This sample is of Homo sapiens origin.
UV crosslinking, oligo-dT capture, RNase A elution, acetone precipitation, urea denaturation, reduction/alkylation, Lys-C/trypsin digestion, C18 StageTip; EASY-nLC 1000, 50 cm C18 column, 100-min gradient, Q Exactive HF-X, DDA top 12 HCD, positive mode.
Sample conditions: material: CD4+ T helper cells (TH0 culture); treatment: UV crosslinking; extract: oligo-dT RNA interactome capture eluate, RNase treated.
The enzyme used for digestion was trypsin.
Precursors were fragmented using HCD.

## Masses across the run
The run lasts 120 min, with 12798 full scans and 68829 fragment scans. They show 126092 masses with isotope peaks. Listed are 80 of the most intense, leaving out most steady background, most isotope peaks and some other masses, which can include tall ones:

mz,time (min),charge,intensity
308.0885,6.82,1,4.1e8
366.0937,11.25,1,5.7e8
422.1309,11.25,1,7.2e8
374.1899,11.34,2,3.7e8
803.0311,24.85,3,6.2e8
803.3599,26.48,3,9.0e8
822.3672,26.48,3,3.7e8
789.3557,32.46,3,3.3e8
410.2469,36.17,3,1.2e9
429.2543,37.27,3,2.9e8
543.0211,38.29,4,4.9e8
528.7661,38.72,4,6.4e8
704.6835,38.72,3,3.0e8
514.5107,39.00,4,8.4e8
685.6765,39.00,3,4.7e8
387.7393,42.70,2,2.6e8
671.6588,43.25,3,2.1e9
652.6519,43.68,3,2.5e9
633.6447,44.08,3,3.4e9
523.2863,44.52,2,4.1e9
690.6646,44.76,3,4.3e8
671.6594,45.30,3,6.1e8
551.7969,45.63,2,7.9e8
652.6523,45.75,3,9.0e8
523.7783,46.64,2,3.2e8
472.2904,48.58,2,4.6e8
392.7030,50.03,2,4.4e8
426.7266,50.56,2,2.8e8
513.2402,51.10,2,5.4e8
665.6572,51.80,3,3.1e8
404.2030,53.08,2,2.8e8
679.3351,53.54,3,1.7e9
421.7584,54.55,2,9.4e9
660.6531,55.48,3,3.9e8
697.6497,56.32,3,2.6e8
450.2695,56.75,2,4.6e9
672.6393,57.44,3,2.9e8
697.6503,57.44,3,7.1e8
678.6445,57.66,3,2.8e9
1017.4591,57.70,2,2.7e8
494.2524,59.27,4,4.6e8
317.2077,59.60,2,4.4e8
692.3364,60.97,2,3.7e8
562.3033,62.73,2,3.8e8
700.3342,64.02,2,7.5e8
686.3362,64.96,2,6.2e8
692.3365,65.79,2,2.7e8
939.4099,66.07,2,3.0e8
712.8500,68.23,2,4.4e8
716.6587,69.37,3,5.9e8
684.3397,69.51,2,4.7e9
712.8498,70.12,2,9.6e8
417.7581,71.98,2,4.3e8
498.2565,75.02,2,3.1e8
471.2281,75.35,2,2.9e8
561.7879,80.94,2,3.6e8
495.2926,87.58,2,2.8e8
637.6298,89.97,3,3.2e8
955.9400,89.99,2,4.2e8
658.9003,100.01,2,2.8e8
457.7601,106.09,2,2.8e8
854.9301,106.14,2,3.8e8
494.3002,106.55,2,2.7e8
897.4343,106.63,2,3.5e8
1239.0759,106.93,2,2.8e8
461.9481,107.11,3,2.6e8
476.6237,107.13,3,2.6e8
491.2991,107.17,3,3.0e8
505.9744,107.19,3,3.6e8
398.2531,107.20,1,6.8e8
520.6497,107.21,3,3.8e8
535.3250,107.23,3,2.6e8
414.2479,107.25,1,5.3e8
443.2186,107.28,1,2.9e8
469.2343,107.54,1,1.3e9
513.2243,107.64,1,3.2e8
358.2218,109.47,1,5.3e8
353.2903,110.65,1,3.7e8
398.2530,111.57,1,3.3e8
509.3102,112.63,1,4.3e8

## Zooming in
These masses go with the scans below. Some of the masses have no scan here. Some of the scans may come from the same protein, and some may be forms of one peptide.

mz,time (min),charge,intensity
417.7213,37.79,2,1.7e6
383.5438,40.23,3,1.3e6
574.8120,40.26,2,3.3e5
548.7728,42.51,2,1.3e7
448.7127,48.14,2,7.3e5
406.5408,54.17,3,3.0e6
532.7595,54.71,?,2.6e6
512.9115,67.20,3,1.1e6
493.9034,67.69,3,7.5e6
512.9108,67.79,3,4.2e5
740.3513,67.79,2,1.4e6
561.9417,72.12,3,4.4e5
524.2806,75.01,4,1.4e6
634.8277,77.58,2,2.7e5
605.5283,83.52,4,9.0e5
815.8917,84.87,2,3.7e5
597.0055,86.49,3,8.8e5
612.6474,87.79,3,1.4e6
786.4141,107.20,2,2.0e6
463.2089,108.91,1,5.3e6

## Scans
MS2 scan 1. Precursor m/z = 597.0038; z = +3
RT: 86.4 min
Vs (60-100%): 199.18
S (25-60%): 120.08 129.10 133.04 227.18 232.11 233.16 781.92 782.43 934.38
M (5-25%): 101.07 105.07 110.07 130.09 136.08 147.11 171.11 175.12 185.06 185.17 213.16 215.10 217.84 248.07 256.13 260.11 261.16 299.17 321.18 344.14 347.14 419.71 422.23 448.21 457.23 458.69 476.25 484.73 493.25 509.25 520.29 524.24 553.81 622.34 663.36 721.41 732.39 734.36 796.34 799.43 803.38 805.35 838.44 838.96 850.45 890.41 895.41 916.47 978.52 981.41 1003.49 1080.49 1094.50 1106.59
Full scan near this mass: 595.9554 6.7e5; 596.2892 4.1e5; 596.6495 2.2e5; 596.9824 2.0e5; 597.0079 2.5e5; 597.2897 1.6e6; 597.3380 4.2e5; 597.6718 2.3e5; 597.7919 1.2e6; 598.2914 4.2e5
Putative IDs:
1. IIVDELKQEVISTSSK (secure)
From: Small ribosomal subunit protein RACK1 (RACK1, P63244)
Identified fragments:
101.07: imm. Q
129.10: y1-H2O+
130.09: y1-NH3+
147.11: y1+
199.18: a2+
227.18: b2+
321.18: y3+
344.14: int(VDE)
422.23: y4+
457.23: int(IVDE)
509.25: y5+
553.81: y10++
622.34: y6+
721.41: y7+
732.39: y13++
781.92: y14++
850.45: y8+
978.52: y9+
1106.59: y10+

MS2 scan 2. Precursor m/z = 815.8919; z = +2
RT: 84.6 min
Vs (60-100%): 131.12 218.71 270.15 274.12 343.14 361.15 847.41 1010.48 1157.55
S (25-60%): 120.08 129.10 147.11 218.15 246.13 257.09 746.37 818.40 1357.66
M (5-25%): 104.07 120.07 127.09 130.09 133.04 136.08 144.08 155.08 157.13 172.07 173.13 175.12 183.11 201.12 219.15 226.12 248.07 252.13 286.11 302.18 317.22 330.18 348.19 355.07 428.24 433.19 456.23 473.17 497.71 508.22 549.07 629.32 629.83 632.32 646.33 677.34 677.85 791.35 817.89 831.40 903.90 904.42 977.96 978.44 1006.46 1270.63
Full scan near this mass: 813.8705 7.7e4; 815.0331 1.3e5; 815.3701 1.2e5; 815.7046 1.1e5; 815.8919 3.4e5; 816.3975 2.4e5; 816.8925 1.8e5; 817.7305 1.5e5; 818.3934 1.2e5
Putative IDs:
1. LC[Carbamidomethyl]SLFYTNEE[Carbamidomethyl]VAK (uncertain)
2. LC[Carbamidomethyl]SLFYTNE[Carbamidomethyl]EVAK (outside chance)
From: Matrin-3 (MATR3, P43243), if the peptide is right
Identified fragments for the leading candidate:
120.08: imm. F
129.10: y1-H2O+
130.09: y1-NH3+
133.04: imm. C(cam)
136.08: imm. Y
147.11: y1+
201.12: y2-NH3+
218.15: y2+
246.13: a2+
248.07: int(C[Carbamidomethyl]S)
274.12: b2+
317.22: y3+
330.18: int(SLF-H2O)
343.14: b3-H2O+
348.19: int(SLF)
361.15: b3+
456.23: b4-H2O+
508.22: int(C[Carbamidomethyl]SLF)
632.32: y5+
746.37: y6+
847.41: y7+
1010.48: y8+
1157.55: y9+
1270.63: y10+
1357.66: y11+

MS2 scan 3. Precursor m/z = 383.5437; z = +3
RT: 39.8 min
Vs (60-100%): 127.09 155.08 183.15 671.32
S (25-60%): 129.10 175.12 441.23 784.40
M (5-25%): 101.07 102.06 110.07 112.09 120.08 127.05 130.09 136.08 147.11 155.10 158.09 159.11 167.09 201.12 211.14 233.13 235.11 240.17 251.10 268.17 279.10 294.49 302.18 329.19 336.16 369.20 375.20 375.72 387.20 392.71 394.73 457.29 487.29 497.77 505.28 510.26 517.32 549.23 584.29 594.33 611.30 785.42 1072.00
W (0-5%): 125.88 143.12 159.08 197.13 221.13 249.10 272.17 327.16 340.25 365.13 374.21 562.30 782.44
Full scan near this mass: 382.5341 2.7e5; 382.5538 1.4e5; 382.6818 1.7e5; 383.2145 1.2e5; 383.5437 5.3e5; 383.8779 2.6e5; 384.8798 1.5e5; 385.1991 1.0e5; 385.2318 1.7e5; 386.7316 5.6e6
Putative IDs:
1. GPLPLSSQH[Carbamidomethyl]R (probable)
From: Matrin-3 (MATR3, P43243)
Identified fragments:
101.07: imm. Q
110.07: imm. H
112.09: imm. R-NH3
127.09: a2+
155.08: b2+
158.09: y1-NH3+
175.12: y1+
183.15: int(PL-CO)
201.12: int(LS)
211.14: int(PL)
240.17: a3+
268.17: b3+
294.49: y7+++
327.16: y5-H2O++
336.16: y5++
369.20: y2+
392.71: y6++
441.23: y7++
497.77: y8++
584.29: y4+
671.32: y5+
784.40: y6+

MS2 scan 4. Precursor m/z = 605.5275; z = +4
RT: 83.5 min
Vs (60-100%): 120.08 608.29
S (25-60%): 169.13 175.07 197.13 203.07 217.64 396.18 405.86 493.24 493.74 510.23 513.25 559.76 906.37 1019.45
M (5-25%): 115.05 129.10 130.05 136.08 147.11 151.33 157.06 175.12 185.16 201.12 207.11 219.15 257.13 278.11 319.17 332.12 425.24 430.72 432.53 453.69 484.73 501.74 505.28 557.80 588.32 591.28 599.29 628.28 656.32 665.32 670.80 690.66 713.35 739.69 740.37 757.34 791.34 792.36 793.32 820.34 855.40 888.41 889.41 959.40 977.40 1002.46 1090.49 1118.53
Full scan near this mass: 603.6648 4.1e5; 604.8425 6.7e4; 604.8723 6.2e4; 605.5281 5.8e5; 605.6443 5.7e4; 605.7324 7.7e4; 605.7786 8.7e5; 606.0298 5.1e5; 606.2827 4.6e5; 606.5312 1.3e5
Putative IDs:
1. DSFDDRGPSLNPVLDYDH[Carbamidomethyl]GSR (favoured)
From: Matrin-3 (MATR3, P43243), if the peptide is right
Identified fragments:
120.08: imm. F
136.08: imm. Y
169.13: int(PV-CO)
175.07: a2+
175.12: y1+
197.13: int(PV)
201.12: int(SL)
203.07: b2+
257.13: y4++
319.17: y3+
332.12: b3-H2O+
396.18: y6++
405.86: y10+++
425.24: int(PVLD)
453.69: y7++
510.23: y8++
513.25: y4+
559.76: y9++
599.29: y10-H2O++
608.29: y10++
628.28: y5+
656.32: y11-H2O++
665.32: y11++
690.66: y18+++
713.35: y12-NH3++
739.69: y19+++
791.34: y6+
793.32: b7+
906.37: y7+
959.40: b9-H2O+
977.40: b9+
1019.45: y8+
1090.49: b10+
1118.53: y9+

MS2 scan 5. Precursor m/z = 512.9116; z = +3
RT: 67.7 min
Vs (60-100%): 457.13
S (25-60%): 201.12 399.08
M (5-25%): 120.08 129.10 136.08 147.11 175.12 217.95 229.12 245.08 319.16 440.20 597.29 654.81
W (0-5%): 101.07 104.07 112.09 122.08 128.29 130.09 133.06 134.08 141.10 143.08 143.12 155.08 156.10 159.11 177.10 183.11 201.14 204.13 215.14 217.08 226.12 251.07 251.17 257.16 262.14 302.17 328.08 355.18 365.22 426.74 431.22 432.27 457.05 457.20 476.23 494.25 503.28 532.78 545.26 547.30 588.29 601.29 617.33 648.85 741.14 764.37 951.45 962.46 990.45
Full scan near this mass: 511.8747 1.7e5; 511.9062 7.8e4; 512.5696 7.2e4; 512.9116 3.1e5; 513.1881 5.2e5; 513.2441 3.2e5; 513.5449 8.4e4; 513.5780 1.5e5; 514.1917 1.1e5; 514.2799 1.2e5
Putative IDs:
1. DLDELSRYPED[Carbamidomethyl]K (favoured)
2. DLDELSRYPE[Carbamidomethyl]DK (outside chance)
From: Matrin-3 (MATR3, P43243), if the peptide is right
Identified fragments for the leading candidate:
112.09: imm. R-NH3
129.10: y1-H2O+
130.09: y1-NH3+
136.08: imm. Y
147.11: y1+
201.12: a2+
229.12: b2+
319.16: y2+
476.23: y7++
532.78: y8++
545.26: y4+
588.29: y9-H2O++
597.29: y9++
654.81: y10++
951.45: y7+

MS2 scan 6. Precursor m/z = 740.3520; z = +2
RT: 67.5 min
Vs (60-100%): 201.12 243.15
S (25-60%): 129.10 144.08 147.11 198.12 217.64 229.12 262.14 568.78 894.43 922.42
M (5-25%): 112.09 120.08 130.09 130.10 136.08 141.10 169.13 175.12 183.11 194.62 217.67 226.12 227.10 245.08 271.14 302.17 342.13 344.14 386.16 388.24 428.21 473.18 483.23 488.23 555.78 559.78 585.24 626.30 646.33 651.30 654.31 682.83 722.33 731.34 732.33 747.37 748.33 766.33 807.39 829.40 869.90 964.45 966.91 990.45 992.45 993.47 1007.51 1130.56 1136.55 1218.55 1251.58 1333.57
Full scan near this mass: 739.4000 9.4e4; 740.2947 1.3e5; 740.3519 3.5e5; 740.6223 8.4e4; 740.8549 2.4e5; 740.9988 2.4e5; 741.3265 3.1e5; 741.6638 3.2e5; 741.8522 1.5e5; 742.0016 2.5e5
Putative IDs:
1. DLDELSRYPEDK (secure)
From: Matrin-3 (MATR3, P43243)
Identified fragments:
112.09: imm. R-NH3
129.10: y1-H2O+
130.09: y1-NH3+
136.08: imm. Y
147.11: y1+
201.12: a2+
227.10: int(PE)
229.12: b2+
245.08: int(DE)
262.14: y2+
342.13: int(PED)
344.14: b3+
473.18: b4+
488.23: y4+
559.78: y9-H2O++
568.78: y9++
626.30: y10++
651.30: y5+
682.83: y11++
731.34: prec-H2O++
807.39: y6+
829.40: b7+
894.43: y7+
992.45: b8+
1007.51: y8+
1136.55: y9+
1218.55: b10+
1251.58: y10+
1333.57: b11+

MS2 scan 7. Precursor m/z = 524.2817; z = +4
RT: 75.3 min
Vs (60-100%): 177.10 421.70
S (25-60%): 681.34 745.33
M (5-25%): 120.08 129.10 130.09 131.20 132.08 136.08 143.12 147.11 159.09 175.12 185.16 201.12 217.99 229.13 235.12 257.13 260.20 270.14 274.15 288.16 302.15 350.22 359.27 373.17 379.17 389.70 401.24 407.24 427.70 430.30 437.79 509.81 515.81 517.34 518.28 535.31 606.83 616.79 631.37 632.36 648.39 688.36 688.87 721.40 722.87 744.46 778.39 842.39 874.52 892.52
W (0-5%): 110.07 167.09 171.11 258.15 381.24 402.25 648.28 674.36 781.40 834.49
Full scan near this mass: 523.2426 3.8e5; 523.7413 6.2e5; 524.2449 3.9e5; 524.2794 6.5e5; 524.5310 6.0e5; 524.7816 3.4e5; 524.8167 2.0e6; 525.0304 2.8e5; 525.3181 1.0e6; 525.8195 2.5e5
Putative IDs:
1. VIH[Carbamidomethyl]LSNLPHSGYSDSAVLK (uncertain)
2. [Carbamidomethyl]-VIHLSNLPHSGYSDSAVLK (outside chance)
From: Matrin-3 (MATR3, P43243), if the peptide is right
Identified fragments for the leading candidate:
110.07: imm. H
129.10: y1-H2O+
130.09: y1-NH3+
136.08: imm. Y
147.11: y1+
185.16: a2+
260.20: y2+
359.27: y3+
407.24: b3+
430.30: y4+
517.34: y5+
606.83: b11++
632.36: y6+
688.36: b12++
721.40: b6+
722.87: b13-H2O++
834.49: b7+

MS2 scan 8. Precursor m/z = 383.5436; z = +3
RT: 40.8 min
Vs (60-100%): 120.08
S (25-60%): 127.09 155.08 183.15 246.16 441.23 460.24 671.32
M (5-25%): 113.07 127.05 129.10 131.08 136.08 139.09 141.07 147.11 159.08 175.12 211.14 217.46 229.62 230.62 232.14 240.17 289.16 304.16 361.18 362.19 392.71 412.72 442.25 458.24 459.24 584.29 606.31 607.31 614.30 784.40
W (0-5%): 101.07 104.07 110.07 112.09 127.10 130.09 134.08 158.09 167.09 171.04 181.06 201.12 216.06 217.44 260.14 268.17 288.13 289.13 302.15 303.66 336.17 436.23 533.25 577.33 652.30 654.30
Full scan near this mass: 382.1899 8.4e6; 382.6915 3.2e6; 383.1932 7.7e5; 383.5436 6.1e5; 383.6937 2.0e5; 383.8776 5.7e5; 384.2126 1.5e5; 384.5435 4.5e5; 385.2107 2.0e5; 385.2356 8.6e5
Same precursor as scan 3. The peaks in common include scan 3's b3+, y1+, y4+, y5+, y5++, y6+, y6++ and y7++.
Putative IDs:
1. GPLPLSSQH[Carbamidomethyl]R (favoured)
From: Matrin-3 (MATR3, P43243), if the peptide is right
Identified fragments:
101.07: imm. Q
110.07: imm. H
112.09: imm. R-NH3
127.09: a2+
155.08: b2+
158.09: y1-NH3+
175.12: y1+
240.17: a3+
268.17: b3+
336.17: y5++
392.71: y6++
441.23: y7++
584.29: y4+
654.30: y5-NH3+
671.32: y5+
784.40: y6+

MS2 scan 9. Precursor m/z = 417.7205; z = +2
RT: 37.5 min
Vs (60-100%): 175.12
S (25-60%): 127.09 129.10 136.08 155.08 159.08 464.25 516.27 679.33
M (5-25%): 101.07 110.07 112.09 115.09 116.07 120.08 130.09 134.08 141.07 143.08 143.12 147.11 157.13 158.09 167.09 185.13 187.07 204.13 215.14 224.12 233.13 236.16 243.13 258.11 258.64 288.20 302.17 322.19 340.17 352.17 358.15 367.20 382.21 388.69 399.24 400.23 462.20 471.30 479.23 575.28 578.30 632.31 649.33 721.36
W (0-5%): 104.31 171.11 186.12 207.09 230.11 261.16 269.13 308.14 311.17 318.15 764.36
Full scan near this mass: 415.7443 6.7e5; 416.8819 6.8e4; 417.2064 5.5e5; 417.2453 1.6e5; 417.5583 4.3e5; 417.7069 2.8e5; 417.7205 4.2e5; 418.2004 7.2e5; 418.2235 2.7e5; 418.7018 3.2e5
Putative IDs:
1. LAE[Carbamidomethyl]PYGK (favoured)
2. [Carbamidomethyl]-LAEPYGK (outside chance)
From: Matrin-3 (MATR3, P43243)
Identified fragments for the leading candidate:
129.10: y1-H2O+
130.09: y1-NH3+
136.08: imm. Y
147.11: y1+
157.13: a2+
185.13: b2+
186.12: y2-H2O+
204.13: y2+
224.12: y4-NH3++
352.17: y6-H2O++
367.20: y3+
464.25: y4+
632.31: y5-H2O+
721.36: y6+

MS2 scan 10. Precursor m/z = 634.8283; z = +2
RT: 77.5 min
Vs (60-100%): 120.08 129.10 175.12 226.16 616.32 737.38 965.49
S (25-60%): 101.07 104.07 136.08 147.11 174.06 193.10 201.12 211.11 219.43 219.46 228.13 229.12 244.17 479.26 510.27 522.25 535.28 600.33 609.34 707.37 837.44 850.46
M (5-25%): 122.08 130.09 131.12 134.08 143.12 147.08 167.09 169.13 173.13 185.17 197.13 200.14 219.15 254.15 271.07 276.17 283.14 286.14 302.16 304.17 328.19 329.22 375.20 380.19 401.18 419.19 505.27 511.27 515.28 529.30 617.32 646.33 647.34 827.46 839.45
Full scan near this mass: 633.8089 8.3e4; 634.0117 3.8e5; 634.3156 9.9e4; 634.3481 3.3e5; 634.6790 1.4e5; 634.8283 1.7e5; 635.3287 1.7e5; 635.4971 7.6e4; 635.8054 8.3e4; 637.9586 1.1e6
Putative IDs:
1. LW[Trp->Kynurenin]DLTTGTTTR (probable)
From: Small ribosomal subunit protein RACK1 (RACK1, P63244)
Identified fragments:
175.12: y1+
276.17: y2+
304.17: b2+
401.18: b3-H2O+
535.28: y5+
737.38: y7+
850.46: y8+
965.49: y9+

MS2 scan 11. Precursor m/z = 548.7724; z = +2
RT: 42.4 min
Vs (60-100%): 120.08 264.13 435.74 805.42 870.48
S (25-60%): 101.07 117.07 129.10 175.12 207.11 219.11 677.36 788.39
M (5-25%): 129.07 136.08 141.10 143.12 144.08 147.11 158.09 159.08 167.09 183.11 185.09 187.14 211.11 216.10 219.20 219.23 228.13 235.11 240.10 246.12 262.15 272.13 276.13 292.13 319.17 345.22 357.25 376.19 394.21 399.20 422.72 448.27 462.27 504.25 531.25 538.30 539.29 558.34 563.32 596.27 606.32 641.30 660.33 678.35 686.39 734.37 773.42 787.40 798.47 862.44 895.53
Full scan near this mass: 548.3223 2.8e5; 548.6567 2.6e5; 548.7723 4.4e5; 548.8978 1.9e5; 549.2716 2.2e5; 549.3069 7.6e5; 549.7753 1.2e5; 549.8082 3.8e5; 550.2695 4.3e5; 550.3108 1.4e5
Putative IDs:
1. [Carbamidomethyl]-SFQQSSLSR (uncertain)
From: Matrin-3 (MATR3, P43243), if the peptide is right
Identified fragments:
101.07: imm. Q
117.07: a1+
120.08: imm. F
158.09: y1-NH3+
175.12: y1+
262.15: y2+
264.13: a2+
292.13: b2+
394.21: y7-H2O++
462.27: y4+
660.33: y6-NH3+
677.36: y6+
787.40: y7-H2O+
788.39: y7-NH3+
805.42: y7+

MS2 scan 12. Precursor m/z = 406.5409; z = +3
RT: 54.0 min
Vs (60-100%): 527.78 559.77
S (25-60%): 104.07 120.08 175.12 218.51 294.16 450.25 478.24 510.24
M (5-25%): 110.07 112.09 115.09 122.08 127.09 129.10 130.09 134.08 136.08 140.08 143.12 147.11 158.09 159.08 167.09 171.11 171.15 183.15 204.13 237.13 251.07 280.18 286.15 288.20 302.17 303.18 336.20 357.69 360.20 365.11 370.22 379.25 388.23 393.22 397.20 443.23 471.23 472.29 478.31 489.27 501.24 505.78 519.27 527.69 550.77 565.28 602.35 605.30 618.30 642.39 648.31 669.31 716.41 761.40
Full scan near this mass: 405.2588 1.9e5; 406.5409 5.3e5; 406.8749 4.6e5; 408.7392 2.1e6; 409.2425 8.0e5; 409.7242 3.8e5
Putative IDs:
1. VVH[Carbamidomethyl]IM[Oxidation]DFQR (favoured)
From: Matrin-3 (MATR3, P43243), if the peptide is right
Identified fragments:
110.07: imm. H
112.09: imm. R-NH3
120.08: imm. F
158.09: y1-NH3+
171.15: a2+
175.12: y1+
286.15: y2-NH3+
303.18: y2+
393.22: b3+
450.25: y3+
478.24: y7-CH4SO++
501.24: y7-H2O++
510.24: y7++
527.78: y8-CH4SO++
550.77: y8-H2O++
559.77: y8++
565.28: y4+
648.31: y5-CH4SO+
761.40: y6-CH4SO+

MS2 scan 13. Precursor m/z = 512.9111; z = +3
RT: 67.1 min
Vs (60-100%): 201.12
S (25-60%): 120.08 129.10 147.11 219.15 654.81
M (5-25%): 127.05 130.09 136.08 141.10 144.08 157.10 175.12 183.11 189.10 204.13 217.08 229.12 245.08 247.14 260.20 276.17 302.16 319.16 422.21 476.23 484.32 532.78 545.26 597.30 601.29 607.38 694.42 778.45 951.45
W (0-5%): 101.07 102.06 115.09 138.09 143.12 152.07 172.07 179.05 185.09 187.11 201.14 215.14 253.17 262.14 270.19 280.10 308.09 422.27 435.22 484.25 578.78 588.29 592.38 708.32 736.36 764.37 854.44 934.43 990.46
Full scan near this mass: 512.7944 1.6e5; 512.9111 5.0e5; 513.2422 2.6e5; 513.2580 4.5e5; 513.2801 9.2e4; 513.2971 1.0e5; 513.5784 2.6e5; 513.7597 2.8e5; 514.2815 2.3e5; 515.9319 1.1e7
Putative IDs:
1. DLDELSRYPED[Carbamidomethyl]K (uncertain)
2. DLDELSRYPE[Carbamidomethyl]DK (outside chance)
From: Matrin-3 (MATR3, P43243), if the peptide is right
Identified fragments for the leading candidate:
102.06: imm. E
129.10: y1-H2O+
130.09: y1-NH3+
136.08: imm. Y
147.11: y1+
201.12: a2+
217.08: int(DE-CO)
229.12: b2+
245.08: int(DE)
319.16: y2+
476.23: y7++
532.78: y8++
545.26: y4+
588.29: y9-H2O++
597.30: y9++
654.81: y10++
708.32: y5+
934.43: y7-NH3+
951.45: y7+

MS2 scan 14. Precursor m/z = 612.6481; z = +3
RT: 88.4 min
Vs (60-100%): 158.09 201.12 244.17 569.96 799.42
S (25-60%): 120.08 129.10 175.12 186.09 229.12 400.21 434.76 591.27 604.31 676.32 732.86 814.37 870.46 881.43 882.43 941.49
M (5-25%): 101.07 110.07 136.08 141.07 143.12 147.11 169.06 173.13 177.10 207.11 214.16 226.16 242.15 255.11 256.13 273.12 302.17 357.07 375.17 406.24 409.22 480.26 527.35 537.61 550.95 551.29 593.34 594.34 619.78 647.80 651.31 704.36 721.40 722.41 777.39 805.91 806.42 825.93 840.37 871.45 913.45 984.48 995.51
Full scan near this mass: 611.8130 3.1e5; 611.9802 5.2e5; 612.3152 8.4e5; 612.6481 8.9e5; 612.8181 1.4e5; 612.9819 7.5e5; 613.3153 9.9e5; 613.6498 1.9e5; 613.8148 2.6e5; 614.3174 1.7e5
Putative IDs: unassigned

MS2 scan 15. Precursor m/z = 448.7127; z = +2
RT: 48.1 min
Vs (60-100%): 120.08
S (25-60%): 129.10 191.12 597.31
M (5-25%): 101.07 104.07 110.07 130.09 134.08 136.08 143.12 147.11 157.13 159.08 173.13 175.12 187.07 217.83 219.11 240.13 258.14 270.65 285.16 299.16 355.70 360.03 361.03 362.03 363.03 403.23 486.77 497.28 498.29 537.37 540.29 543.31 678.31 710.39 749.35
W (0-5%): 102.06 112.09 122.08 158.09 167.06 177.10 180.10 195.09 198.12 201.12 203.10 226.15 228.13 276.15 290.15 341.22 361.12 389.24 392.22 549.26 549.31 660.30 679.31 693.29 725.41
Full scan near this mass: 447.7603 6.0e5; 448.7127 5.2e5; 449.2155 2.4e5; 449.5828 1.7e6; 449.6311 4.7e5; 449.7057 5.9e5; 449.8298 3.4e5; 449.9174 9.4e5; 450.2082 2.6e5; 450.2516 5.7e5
Putative IDs:
1. FAEC[Carbamidomethyl]LEK (secure)
From: Serine/arginine repetitive matrix protein 1 (SRRM1, Q8IYB3)
Identified fragments:
102.06: imm. E
120.08: imm. F
129.10: y1-H2O+
130.09: y1-NH3+
147.11: y1+
191.12: a2+
219.11: b2+
258.14: y2-H2O+
276.15: y2+
361.12: int(AEC[Carbamidomethyl])
389.24: y3+
660.30: y5-H2O+
678.31: y5+
749.35: y6+

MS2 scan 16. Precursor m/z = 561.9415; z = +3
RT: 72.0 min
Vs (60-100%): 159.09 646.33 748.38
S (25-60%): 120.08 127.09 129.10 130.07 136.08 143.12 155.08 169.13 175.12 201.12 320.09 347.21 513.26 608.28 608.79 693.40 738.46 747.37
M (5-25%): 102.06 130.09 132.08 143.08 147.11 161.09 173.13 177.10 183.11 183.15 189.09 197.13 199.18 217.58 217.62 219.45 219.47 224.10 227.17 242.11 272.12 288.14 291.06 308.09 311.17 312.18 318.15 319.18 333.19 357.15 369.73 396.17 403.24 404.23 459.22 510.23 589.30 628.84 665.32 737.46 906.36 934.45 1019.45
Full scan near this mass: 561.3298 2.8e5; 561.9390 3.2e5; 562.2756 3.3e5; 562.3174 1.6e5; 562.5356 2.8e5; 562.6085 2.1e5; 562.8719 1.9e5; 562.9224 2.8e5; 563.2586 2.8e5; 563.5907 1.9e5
Putative IDs:
1. GPSLNPVLDYDH[Carbamidomethyl]GSR (favoured)
From: Matrin-3 (MATR3, P43243), if the peptide is right
Identified fragments:
127.09: a2+
136.08: imm. Y
155.08: b2+
175.12: y1+
224.10: b3-H2O+
242.11: b3+
311.17: int(NPV)
319.18: y3+
396.17: y6++
510.23: y8++
513.26: y4+
608.28: y10++
665.32: y11++
906.36: y7+
1019.45: y8+

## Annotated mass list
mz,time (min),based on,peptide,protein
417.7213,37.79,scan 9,LAE[Carbamidomethyl]PYGK (site uncertain),MATR3
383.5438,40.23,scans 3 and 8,GPLPLSSQH[Carbamidomethyl]R,MATR3
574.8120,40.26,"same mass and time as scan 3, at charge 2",GPLPLSSQH[Carbamidomethyl]R,MATR3
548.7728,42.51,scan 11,[Carbamidomethyl]-SFQQSSLSR (uncertain),"MATR3, if the peptide is right"
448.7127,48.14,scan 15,FAEC[Carbamidomethyl]LEK,SRRM1
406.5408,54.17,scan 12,VVH[Carbamidomethyl]IM[Oxidation]DFQR (uncertain),"MATR3, if the peptide is right"
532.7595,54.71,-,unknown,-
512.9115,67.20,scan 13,DLDELSRYPED[Carbamidomethyl]K (only a guess),"MATR3, if the peptide is right"
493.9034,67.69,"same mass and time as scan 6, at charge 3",DLDELSRYPEDK,MATR3
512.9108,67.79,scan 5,DLDELSRYPED[Carbamidomethyl]K (uncertain),"MATR3, if the peptide is right"
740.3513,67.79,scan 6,DLDELSRYPEDK,MATR3
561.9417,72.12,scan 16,GPSLNPVLDYDH[Carbamidomethyl]GSR (uncertain),"MATR3, if the peptide is right"
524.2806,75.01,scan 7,VIH[Carbamidomethyl]LSNLPHSGYSDSAVLK (only a guess),"MATR3, if the peptide is right"
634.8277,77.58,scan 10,LW[Trp->Kynurenin]DLTTGTTTR,RACK1
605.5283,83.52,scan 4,DSFDDRGPSLNPVLDYDH[Carbamidomethyl]GSR (uncertain),"MATR3, if the peptide is right"
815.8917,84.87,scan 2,LC[Carbamidomethyl]SLFYTNEE[Carbamidomethyl]VAK (only a guess),"MATR3, if the peptide is right"
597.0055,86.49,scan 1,IIVDELKQEVISTSSK,RACK1
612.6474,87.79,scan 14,unknown,-
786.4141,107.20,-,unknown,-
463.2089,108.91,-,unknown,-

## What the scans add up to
- Scans 1 and 10: 2 peptides of Small ribosomal subunit protein RACK1 (RACK1, P63244). These scans cover residues 89-99 and 265-280 of its 317 residues.
- Scans 3, 6 and 9: 3 peptides of Matrin-3 (MATR3, P43243). These scans cover residues 93-102, 121-132 and 516-522 of its 847 residues. Scans 2, 4, 5, 7, 8, 11, 12, 13 and 16 may belong here too.